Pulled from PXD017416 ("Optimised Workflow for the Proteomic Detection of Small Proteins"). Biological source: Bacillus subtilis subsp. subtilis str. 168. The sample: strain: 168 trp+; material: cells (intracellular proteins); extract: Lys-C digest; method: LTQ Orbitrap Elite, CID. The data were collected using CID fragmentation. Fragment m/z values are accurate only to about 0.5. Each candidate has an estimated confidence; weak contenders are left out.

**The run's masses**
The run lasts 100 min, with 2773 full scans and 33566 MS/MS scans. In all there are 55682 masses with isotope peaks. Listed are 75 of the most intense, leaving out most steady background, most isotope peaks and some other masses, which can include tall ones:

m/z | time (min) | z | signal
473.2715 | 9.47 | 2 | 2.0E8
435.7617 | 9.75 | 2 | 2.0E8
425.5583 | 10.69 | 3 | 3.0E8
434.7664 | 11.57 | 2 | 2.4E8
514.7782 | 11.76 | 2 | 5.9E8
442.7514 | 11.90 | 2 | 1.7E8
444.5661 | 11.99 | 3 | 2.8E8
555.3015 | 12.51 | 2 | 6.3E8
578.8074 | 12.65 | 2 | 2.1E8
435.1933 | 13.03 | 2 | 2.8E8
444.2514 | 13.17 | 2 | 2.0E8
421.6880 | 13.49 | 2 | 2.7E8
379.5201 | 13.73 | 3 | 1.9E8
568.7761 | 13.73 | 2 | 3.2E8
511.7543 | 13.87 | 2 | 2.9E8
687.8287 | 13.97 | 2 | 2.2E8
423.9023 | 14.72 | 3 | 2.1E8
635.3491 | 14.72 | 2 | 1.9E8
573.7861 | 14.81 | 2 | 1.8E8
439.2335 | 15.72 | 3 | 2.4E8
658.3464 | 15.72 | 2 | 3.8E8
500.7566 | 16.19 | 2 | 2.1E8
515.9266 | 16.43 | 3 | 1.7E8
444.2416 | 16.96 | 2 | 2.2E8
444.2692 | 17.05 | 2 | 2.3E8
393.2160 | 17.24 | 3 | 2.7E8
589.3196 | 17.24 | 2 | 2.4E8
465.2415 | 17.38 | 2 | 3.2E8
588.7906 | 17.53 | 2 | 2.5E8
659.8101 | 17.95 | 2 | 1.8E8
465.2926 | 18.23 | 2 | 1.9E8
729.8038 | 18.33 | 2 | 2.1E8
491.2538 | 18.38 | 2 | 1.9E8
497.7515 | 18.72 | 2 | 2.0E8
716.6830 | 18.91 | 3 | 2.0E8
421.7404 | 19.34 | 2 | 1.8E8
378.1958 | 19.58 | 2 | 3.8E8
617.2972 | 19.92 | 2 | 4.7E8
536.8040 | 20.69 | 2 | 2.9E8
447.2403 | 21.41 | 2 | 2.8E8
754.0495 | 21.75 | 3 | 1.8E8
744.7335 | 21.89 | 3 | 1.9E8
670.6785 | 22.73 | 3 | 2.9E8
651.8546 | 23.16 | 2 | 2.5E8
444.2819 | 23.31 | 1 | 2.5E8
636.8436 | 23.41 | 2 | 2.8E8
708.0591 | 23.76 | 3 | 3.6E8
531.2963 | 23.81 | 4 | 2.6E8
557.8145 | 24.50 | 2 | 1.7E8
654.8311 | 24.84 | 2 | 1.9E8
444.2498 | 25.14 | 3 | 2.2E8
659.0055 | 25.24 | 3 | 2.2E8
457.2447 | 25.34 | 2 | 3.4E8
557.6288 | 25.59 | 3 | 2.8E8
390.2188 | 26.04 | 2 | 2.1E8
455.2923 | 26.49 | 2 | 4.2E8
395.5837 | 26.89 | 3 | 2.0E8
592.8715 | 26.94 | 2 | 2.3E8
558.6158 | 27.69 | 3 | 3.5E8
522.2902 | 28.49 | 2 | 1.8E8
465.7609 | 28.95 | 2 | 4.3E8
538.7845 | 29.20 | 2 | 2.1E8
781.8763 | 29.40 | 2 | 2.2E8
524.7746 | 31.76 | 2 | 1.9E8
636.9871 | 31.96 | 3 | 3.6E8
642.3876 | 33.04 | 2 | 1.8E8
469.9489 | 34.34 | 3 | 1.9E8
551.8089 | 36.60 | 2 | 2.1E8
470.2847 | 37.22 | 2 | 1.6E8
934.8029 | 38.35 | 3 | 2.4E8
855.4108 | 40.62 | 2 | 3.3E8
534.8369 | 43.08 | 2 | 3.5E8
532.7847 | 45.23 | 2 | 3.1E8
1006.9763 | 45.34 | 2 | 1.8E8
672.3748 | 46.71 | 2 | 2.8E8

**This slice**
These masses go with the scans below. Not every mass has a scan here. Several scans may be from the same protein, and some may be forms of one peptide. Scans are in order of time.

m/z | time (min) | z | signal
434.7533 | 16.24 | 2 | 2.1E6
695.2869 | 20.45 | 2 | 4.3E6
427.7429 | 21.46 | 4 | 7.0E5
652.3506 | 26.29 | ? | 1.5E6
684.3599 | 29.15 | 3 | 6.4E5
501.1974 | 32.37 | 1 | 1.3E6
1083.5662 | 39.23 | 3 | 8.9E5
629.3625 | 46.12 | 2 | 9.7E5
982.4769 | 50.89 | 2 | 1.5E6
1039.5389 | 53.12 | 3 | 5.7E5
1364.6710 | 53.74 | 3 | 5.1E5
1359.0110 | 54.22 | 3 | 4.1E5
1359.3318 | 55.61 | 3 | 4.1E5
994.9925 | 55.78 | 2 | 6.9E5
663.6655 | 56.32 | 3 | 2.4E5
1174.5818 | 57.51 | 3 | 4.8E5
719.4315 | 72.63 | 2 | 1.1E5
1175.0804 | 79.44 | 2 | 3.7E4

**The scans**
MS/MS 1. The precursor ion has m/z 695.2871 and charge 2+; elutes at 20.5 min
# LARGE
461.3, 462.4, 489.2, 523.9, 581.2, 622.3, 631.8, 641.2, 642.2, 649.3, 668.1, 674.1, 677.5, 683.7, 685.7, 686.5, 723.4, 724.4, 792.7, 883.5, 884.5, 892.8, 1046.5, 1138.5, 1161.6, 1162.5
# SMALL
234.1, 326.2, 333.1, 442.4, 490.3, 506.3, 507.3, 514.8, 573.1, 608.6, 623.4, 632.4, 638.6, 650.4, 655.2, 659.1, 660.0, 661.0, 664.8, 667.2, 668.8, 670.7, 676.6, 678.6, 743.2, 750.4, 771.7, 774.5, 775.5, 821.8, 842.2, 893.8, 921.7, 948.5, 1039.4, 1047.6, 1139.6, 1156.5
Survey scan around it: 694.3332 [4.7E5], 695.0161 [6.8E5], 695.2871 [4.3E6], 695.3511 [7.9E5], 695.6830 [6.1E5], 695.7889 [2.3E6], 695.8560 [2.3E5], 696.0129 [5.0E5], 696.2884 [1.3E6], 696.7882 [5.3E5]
Explained peaks: 234.1: y2; 326.2: b3-H2O; 442.4: y7 2+; 462.4: y4; 489.2: b4-H2O; 507.3: b4; 523.9: y8 2+; 581.2: y9 2+; 622.3: y5; 623.4: y5 isotope; 649.3: b5-H2O; 650.4: b5-H2O isotope; 723.4: y6; 724.4: y6 isotope; 750.4: b6-H2O; 883.5: y7; 884.5: y7 isotope; 1039.4: b8-H2O; 1046.5: y8; 1047.6: y8 isotope; 1138.5: b9-H2O; 1139.6: b9-H2O isotope; 1156.5: b9; 1161.6: y9; 1162.5: y9 isotope
Leading candidate: EVDYC[+57.0215]TC[+57.0215]EVSK [very strong, 99%]

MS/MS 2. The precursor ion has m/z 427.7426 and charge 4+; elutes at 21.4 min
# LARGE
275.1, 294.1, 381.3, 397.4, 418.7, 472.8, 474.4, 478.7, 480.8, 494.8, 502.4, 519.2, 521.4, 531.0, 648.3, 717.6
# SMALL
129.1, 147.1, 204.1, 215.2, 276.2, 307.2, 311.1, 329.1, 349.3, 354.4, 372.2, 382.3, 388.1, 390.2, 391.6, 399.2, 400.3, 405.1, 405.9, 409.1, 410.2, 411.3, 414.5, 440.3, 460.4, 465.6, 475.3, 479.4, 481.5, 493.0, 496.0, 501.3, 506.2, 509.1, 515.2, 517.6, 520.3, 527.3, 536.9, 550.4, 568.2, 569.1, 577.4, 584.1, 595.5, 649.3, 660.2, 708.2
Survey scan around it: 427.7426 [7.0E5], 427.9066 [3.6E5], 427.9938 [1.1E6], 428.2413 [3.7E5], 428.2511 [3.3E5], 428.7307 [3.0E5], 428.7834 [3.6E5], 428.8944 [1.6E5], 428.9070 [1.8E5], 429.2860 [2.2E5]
Explained peaks: 147.1: y1; 204.1: y2; 275.1: y3; 381.3: y7 2+; 390.2: y4; 440.3: b4; 474.4: b8 2+; 478.7: b12 3+; 502.4: b13 3+ or y5-NH3; 519.2: y5; 520.3: y5 isotope; 521.4: b14 3+; 531.0: b9 2+; 595.5: b10 2+; 648.3: y6; 649.3: y6 isotope; 717.6: b12 2+
Leading candidate: RIGITRLHLEEDAGK [very strong, 99%]

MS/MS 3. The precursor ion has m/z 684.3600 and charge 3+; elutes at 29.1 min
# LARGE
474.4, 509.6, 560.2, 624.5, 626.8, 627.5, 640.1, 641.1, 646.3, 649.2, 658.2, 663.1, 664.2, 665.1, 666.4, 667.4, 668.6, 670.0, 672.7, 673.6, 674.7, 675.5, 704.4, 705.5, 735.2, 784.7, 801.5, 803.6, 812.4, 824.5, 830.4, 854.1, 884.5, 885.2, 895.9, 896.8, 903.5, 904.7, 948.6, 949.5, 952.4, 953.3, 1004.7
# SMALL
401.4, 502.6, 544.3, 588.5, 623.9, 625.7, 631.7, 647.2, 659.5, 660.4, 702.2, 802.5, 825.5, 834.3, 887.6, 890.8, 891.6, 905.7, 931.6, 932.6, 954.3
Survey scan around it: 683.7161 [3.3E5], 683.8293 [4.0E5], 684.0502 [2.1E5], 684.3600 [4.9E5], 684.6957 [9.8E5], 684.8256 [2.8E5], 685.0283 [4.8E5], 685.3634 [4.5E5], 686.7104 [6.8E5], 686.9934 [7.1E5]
Explained peaks: 401.4: b7 2+; 588.5: y5; 646.3: y17 3+; 673.6: y12-H2O 2+; 801.5: b7; 802.5: b7 isotope; 812.4: y14 2+; 854.1: b15 2+; 890.8: y16 2+; 903.5: y8; 904.7: b16 2+; 948.6: b8; 949.5: b8 isotope; 1004.7: y9
Leading candidate: DRGVPYLFVTNNSSRTPK [very strong, 99%]

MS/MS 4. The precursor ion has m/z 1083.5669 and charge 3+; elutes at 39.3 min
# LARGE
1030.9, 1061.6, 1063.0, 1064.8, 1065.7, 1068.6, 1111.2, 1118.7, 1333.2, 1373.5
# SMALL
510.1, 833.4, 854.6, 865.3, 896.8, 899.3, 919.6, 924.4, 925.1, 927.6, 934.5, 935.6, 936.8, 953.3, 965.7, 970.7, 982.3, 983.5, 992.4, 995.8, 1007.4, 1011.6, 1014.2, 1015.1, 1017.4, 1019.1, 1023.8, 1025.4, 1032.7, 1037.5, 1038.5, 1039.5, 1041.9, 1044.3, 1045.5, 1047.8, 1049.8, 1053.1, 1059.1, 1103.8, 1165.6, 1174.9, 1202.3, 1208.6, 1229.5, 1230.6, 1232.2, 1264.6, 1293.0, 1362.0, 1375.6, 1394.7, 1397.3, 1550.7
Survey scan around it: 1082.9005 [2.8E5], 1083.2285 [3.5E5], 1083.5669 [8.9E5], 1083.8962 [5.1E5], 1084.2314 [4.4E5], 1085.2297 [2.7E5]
Explained peaks: none
Leading candidate: none found

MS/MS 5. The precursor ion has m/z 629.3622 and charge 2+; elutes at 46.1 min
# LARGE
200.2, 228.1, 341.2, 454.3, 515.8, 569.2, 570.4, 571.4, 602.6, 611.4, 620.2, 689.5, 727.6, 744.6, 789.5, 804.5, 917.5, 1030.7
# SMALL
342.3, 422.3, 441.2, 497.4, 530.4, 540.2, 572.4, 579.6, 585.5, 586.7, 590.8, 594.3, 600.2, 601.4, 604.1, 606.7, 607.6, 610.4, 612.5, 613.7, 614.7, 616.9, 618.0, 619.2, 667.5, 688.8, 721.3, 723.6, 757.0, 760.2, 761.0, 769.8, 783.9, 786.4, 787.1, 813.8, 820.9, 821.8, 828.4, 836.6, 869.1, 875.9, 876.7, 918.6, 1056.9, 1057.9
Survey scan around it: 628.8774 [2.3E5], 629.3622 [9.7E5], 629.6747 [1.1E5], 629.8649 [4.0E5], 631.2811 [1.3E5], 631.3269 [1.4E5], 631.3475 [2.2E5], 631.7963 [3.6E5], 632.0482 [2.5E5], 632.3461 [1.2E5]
Explained peaks: 200.2: a2 or y2-H2O; 228.1: b2; 341.2: b3; 422.3: y4; 454.3: b4; 515.8: y10 2+; 569.2: b5; 620.2: p-H2O 2+; 689.5: y7; 786.4: y8-H2O; 804.5: y8; 836.6: b8; 917.5: y9; 918.6: y9 isotope; 1030.7: y10
Leading candidate: NIILDPGIGFAK [very strong, 99%]

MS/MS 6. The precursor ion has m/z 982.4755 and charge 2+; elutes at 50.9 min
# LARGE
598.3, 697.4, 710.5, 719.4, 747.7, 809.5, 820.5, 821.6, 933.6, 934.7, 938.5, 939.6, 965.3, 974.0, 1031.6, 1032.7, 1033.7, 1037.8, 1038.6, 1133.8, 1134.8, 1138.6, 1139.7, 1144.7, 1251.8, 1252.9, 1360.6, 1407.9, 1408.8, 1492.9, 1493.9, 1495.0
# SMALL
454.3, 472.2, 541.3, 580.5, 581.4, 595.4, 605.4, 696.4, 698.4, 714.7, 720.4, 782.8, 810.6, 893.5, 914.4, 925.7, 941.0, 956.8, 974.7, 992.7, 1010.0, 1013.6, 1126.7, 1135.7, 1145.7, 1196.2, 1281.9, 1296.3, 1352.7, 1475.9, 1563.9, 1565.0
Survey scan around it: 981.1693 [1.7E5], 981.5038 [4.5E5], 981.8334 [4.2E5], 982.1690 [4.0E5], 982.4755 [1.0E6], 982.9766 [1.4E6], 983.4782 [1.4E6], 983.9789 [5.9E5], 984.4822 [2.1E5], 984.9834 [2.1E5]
Explained peaks: 454.3: b5-H2O; 472.2: b5; 541.3: a6; 605.4: y5; 719.4: y6; 720.4: y6 isotope; 782.8: y14 2+; 820.5: y7; 914.4: b9-H2O; 933.6: y8; 1013.6: b10-H2O; 1031.6: b10; 1032.7: y9; 1033.7: y9 isotope; 1133.8: y10; 1134.8: y10 isotope; 1144.7: b11; 1145.7: b11 isotope; 1475.9: y13-NH3; 1492.9: y13; 1563.9: y14
Leading candidate: VGDQ[+0.9840]APDFTVLTNSLEEK [strong, 90%]

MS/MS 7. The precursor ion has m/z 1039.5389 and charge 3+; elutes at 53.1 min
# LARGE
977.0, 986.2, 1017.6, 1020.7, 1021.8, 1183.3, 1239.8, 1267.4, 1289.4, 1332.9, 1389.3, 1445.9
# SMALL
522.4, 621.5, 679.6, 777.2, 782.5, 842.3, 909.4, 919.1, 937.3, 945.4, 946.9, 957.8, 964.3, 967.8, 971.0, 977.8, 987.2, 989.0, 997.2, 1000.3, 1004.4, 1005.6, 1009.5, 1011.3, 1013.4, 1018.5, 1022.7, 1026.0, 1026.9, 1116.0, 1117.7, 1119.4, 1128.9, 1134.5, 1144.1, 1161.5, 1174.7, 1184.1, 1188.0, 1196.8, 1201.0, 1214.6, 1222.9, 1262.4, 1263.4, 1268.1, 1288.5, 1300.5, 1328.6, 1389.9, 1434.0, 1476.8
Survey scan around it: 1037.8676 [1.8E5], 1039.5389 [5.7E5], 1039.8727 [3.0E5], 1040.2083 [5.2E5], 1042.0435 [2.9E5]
Explained peaks: 522.4: b5-H2O; 621.5: b6-H2O; 977.0: y17 2+; 1021.8: a10; 1183.3: y21 2+; 1239.8: y22 2+; 1289.4: y23 2+; 1332.9: y24 2+; 1389.3: y25 2+; 1445.9: y26 2+
Leading candidate: [+26.0157]-VTIISVIPSIDTGVC[+57.0215]DAQTRRFNEEAAK [very weak, 35%] or something else [moderate, 65%]

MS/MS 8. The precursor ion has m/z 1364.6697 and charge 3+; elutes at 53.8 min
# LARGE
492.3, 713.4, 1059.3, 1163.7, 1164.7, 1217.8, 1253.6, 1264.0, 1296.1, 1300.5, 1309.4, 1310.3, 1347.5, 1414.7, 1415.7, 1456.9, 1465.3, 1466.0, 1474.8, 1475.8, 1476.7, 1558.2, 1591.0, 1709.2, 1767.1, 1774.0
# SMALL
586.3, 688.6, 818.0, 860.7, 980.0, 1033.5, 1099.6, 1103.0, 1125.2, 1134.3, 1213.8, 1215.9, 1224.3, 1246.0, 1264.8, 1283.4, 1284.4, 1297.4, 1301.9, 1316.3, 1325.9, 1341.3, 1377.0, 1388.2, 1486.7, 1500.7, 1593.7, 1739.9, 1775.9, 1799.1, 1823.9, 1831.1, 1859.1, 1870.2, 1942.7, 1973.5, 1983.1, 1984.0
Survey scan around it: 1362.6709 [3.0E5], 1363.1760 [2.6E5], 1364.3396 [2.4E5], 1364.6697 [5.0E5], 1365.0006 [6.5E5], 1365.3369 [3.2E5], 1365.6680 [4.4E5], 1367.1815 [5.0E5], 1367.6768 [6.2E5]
Explained peaks: 1163.7: y11; 1414.7: y26 2+ or b27 2+; 1465.3: b28 2+; 1474.8: y14; 1475.8: y14 isotope; 1591.0: b16; 1831.1: b35 2+; 1942.7: y37 2+; 1973.5: b38 2+; 1983.1: b19; 1984.0: b19 isotope
Leading candidate: HAPAAIGPYSQ[+0.9840]GIIVNNMFYSSGQIPLTPSGEM[+15.9949]VN[+0.9840]GDIK [very weak, 35%] or HAPAAIGPYSQGIIVNNMFYSSGQ[+0.9840]IPLTPSGEM[+15.9949]VN[+0.9840]GDIK [very weak, 10%] or HAPAAIGPYSQGIIVNN[+0.9840]MFYSSGQIPLTPSGEM[+15.9949]VN[+0.9840]GDIK [very weak, 10%] or HAPAAIGPYSQGIIVN[+0.9840]NMFYSSGQIPLTPSGEM[+15.9949]VN[+0.9840]GDIK [very weak, 10%] or something else [very weak, 35%]

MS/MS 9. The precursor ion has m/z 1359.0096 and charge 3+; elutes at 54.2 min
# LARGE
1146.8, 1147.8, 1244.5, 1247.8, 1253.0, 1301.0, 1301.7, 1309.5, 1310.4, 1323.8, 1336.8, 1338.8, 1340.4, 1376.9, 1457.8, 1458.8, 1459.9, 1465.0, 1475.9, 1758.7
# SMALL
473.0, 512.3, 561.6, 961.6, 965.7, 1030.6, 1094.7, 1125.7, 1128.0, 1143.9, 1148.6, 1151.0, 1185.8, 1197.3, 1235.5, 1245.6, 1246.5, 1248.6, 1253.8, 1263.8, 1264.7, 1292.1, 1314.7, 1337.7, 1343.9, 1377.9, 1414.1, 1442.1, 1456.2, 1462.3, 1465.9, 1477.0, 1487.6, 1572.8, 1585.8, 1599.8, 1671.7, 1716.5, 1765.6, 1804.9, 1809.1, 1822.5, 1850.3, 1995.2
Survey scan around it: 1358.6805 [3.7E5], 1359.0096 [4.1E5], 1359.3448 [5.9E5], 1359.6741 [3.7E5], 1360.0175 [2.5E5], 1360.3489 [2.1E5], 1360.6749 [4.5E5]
Explained peaks: 561.6: b6; 1146.8: y11; 1147.8: y11 isotope; 1244.5: b24-H2O 2+; 1247.8: y12; 1248.6: y12 isotope; 1253.0: b24 2+; 1263.8: b13; 1264.7: b13 isotope; 1301.0: y24 2+; 1309.5: b25 2+; 1376.9: b14; 1377.9: b14 isotope; 1457.8: y14; 1458.8: y14 isotope; 1475.9: b15; 1477.0: b15 isotope; 1765.6: b34 2+; 1822.5: b35 2+; 1850.3: y35 2+
Leading candidate: HAPAAIGPYSQGIIVNN[+0.9840]MFYSSGQIPLTPSGEMVNGDIK [very weak, 25%] or HAPAAIGPYSQGIIVN[+0.9840]NMFYSSGQIPLTPSGEMVNGDIK [very weak, 20%] or HAPAAIGPYSQGIIVNNMFYSSGQIPLTPSGEMVNGDIK isolated at M+1 [very weak, 15%] or HAPAAIGPYSQGIIVNNMFYSSGQ[+0.9840]IPLTPSGEMVNGDIK [very weak, 10%] or something else [very weak, 30%]

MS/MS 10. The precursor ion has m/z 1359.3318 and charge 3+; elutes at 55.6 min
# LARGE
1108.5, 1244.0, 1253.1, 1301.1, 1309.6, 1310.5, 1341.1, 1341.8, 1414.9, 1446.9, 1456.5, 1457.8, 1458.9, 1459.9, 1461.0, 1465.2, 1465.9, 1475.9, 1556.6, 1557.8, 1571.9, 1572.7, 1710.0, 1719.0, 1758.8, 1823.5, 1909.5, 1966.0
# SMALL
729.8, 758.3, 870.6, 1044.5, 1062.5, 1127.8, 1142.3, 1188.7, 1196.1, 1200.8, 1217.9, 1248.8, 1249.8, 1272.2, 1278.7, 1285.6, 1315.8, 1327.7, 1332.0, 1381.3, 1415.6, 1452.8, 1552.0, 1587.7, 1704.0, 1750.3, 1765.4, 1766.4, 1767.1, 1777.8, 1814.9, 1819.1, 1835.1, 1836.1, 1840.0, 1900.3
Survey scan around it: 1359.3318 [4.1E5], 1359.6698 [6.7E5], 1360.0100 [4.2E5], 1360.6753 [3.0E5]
Explained peaks: 1188.7: b23 2+; 1244.0: y23 2+ or b24-H2O 2+; 1248.8: y12; 1253.1: b24 2+; 1301.1: y24 2+ or b25-H2O 2+; 1309.6: b25 2+; 1341.8: y25-H2O 2+; 1414.9: b27 2+; 1456.5: b28-H2O 2+; 1457.8: b15-H2O; 1458.9: y14; 1459.9: y14 isotope; 1465.2: b28 2+; 1475.9: b15; 1556.6: y29 2+; 1571.9: y15; 1704.0: b17; 1758.8: y33 2+; 1765.4: b34 2+; 1814.9: y34 2+; 1835.1: b18; 1836.1: b18 isotope
Leading candidate: HAPAAIGPYSQGIIVNNMFYSSGQ[+0.9840]IPLTPSGEMVN[+0.9840]GDIK [weak, 40%] or HAPAAIGPYSQGIIVNN[+0.9840]MFYSSGQIPLTPSGEMVN[+0.9840]GDIK [very weak, 30%] or HAPAAIGPYSQGIIVN[+0.9840]NMFYSSGQIPLTPSGEMVN[+0.9840]GDIK [very weak, 10%] or something else [very weak, 20%]

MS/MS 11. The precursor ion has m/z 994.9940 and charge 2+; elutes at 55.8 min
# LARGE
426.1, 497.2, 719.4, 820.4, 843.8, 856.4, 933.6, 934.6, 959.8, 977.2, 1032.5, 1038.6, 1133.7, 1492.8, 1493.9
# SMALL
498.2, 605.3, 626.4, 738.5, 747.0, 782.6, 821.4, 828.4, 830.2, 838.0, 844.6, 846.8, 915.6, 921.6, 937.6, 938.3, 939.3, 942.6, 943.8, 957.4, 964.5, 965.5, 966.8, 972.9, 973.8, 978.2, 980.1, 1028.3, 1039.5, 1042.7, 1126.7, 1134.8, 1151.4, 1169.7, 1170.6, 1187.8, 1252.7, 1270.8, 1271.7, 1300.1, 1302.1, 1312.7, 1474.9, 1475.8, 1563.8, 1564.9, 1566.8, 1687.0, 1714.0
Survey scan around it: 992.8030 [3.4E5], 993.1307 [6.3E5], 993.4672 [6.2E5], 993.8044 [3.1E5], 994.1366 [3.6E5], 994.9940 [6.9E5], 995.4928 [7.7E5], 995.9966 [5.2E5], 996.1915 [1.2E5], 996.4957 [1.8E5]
Compared with scan 6, this peptide measures about 25.04 Da heavier. Shared peaks include scan 6's y6, y7, y8, y9, y10, y13, y14 and y14 2+. Moved by the same mass: that scan's b5 to 497.2, b11 to 1169.7.
Explained peaks: 426.1: b4; 497.2: b5; 498.2: b5 isotope; 605.3: y5; 719.4: y6; 747.0: y13 2+; 782.6: y14 2+; 820.4: y7; 821.4: y7 isotope; 828.4: a8; 856.4: b8; 915.6: y8-H2O; 933.6: y8; 934.6: y8 isotope; 939.3: b9-H2O; 957.4: b9; 1032.5: y9; 1038.6: b10-H2O; 1133.7: y10; 1134.8: y10 isotope; 1169.7: b11; 1170.6: b11 isotope; 1252.7: b12-H2O; 1270.8: b12; 1271.7: b12 isotope; 1474.9: y13-H2O; 1475.8: y13-NH3; 1492.8: y13; 1493.9: y13 isotope; 1563.8: y14; 1564.9: y14 isotope; 1566.8: b15-H2O; 1714.0: b16
Leading candidate: [+26.0157]-VGDQAPDFTVLTNSLEEK [strong, 85%] or something else [very weak, 15%]

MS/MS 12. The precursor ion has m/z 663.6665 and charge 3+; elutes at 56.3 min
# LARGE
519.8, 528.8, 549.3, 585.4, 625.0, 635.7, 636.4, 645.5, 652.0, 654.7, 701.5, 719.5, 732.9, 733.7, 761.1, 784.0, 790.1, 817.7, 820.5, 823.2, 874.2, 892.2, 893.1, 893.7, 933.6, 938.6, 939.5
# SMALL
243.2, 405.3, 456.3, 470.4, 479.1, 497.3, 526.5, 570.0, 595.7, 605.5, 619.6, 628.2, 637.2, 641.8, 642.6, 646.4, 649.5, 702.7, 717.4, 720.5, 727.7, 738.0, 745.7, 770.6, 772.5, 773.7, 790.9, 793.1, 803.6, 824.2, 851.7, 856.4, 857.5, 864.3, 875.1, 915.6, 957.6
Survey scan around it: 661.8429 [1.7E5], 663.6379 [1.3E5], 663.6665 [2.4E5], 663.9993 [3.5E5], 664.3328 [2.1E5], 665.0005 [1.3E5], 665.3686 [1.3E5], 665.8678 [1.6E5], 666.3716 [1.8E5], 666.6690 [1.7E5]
Explained peaks: 405.3: y3; 470.4: b9-H2O 2+; 497.3: b5; 519.8: b10-H2O 2+; 528.8: b10 2+; 585.4: b11 2+; 605.5: y5; 701.5: y6-H2O; 719.5: y6; 720.5: y6 isotope; 773.7: y14-H2O 2+; 784.0: b15-H2O 2+; 793.1: b15 2+; 803.6: y7-NH3; 820.5: y7; 856.4: b8; 915.6: y8-H2O; 933.6: y8; 957.6: b9
Leading candidate: [+26.0157]-VGDQAPDFTVLTNSLEEK [very weak, 25%] or something else [moderate, 75%]

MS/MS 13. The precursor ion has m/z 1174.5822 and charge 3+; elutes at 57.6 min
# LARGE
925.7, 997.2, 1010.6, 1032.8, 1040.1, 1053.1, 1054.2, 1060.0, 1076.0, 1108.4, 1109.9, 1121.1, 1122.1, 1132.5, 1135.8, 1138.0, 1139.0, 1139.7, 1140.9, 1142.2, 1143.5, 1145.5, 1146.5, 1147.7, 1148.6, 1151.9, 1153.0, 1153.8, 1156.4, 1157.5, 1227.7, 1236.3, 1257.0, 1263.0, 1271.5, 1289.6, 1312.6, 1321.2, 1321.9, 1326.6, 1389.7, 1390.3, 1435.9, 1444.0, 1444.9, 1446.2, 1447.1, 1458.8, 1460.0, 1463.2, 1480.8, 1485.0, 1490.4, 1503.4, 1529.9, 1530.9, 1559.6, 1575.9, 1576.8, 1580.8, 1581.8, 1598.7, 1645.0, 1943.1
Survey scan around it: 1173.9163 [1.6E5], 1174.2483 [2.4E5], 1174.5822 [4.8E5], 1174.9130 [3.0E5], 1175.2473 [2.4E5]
Explained peaks: 997.2: b17 2+; 1010.6: b8; 1032.8: b18 2+; 1040.1: y19 2+; 1145.5: y10; 1257.0: y23 2+; 1289.6: b23 2+; 1321.2: y24 2+; 1389.7: y25 2+ or b25 2+; 1446.2: y26 2+; 1458.8: y13; 1529.9: y14; 1530.9: y14 isotope; 1575.9: b28 2+; 1580.8: b13; 1581.8: b13 isotope; 1645.0: y15
Leading candidate: [+57.0215]-IFAELLHEGTQFHPSLDAPSETVEAFPEPQK [very weak, 20%] or IFAE[+57.0215]LLHEGTQFHPSLDAPSETVEAFPEPQK [very weak, 10%] or something else [moderate, 70%]

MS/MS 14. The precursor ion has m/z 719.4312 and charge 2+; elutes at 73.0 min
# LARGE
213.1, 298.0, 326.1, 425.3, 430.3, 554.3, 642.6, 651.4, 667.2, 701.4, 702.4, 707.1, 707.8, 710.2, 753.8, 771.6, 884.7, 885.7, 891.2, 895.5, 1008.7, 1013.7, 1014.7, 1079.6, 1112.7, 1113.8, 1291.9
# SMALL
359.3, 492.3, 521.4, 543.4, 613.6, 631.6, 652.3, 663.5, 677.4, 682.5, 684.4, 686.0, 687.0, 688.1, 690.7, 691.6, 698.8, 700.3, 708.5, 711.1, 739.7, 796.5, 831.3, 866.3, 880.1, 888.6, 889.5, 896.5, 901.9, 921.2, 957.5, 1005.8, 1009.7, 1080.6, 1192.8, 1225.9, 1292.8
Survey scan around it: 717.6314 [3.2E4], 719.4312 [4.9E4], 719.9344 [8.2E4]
Explained peaks: 213.1: b2; 326.1: b3; 359.3: y3; 425.3: b4; 430.3: y4; 543.4: y5; 554.3: b5; 613.6: y11 2+; 642.6: y6; 771.6: y7; 796.5: b7; 884.7: y8; 885.7: y8 isotope; 895.5: b8; 896.5: b8 isotope; 1008.7: b9; 1009.7: b9 isotope; 1013.7: y9; 1014.7: y9 isotope; 1079.6: b10; 1080.6: b10 isotope; 1112.7: y10; 1113.8: y10 isotope; 1192.8: b11; 1225.9: y11; 1291.9: b12; 1292.8: b12 isotope
Leading candidate: [+26.0157]-DALVEIEVIALVK [strong, 90%]

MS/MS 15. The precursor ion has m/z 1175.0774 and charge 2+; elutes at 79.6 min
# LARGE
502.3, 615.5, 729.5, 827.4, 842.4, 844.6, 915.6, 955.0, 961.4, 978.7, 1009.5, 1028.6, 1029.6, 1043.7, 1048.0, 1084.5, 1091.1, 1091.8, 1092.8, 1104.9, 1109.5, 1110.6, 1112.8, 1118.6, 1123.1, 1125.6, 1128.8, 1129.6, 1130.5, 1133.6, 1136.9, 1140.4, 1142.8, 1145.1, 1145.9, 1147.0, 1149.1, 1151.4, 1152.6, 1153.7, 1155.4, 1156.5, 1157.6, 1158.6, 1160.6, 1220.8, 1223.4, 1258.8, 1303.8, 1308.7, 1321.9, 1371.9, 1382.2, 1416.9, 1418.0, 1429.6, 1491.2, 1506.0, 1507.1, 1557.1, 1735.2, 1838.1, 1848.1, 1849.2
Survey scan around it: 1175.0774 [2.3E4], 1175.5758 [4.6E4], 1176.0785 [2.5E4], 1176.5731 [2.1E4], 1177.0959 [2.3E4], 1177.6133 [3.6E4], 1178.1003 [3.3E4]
Explained peaks: 502.3: y4; 615.5: y5; 729.5: y6; 827.4: y7-NH3; 844.6: y7; 915.6: y8; 978.7: b8; 1028.6: y9; 1029.6: y9 isotope; 1091.8: b9; 1129.6: y10; 1220.8: b10; 1258.8: y11; 1303.8: b11-H2O; 1321.9: b11; 1371.9: y12; 1416.9: b12-H2O; 1418.0: b12-H2O isotope; 1506.0: b13; 1507.1: b13 isotope; 1735.2: b15; 1838.1: y16; 1848.1: b16; 1849.2: b16 isotope
Leading candidate: [+26.0157]-NLEEPQQLLETLADNLPEQE [moderate, 75%] or something else [very weak, 25%]

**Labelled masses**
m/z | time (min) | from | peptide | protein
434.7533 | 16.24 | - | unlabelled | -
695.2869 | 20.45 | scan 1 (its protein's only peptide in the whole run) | EVDYC[+57.0215]TC[+57.0215]EVSK | yzzN (rests on one peptide)
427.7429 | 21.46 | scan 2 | RIGITRLHLEEDAGK | gatB
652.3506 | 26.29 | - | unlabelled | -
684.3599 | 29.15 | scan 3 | DRGVPYLFVTNNSSRTPK | yutF
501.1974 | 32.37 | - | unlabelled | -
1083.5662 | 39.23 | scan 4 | unlabelled | -
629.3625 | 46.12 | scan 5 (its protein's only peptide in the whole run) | NIILDPGIGFAK | sul (rests on one peptide)
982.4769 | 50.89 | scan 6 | VGDQ[+0.9840]APDFTVLTNSLEEK | tpx
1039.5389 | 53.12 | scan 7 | [+26.0157]-VTIISVIPSIDTGVC[+57.0215]DAQTRRFNEEAAK (only a guess) | tpx, if the peptide is right
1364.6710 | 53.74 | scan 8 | HAPAAIGPYSQ[+0.9840]GIIVNNMFYSSGQIPLTPSGEM[+15.9949]VN[+0.9840]GDIK (only a guess) | ridA, if the peptide is right
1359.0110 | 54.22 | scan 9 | HAPAAIGPYSQGIIVNN[+0.9840]MFYSSGQIPLTPSGEMVNGDIK (only a guess) | ridA, if the peptide is right
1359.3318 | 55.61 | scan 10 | HAPAAIGPYSQGIIVNNMFYSSGQ[+0.9840]IPLTPSGEMVN[+0.9840]GDIK (site uncertain) | ridA
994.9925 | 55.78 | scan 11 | [+26.0157]-VGDQAPDFTVLTNSLEEK | tpx
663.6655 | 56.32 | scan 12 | [+26.0157]-VGDQAPDFTVLTNSLEEK (only a guess) | tpx, if the peptide is right
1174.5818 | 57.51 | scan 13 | [+57.0215]-IFAELLHEGTQFHPSLDAPSETVEAFPEPQK (only a guess) | yqaP, if the peptide is right
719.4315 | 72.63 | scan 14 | [+26.0157]-DALVEIEVIALVK | ridA
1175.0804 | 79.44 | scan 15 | [+26.0157]-NLEEPQQLLETLADNLPEQE (uncertain) | yqaP, if the peptide is right

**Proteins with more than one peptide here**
- Scans 10 and 14: 2 peptides of 2-iminobutanoate/2-iminopropanoate deaminase (ridA, P37552). These scans cover residues 9-47 and 113-125 of its 125 residues. Scans 8 and 9 may belong here too.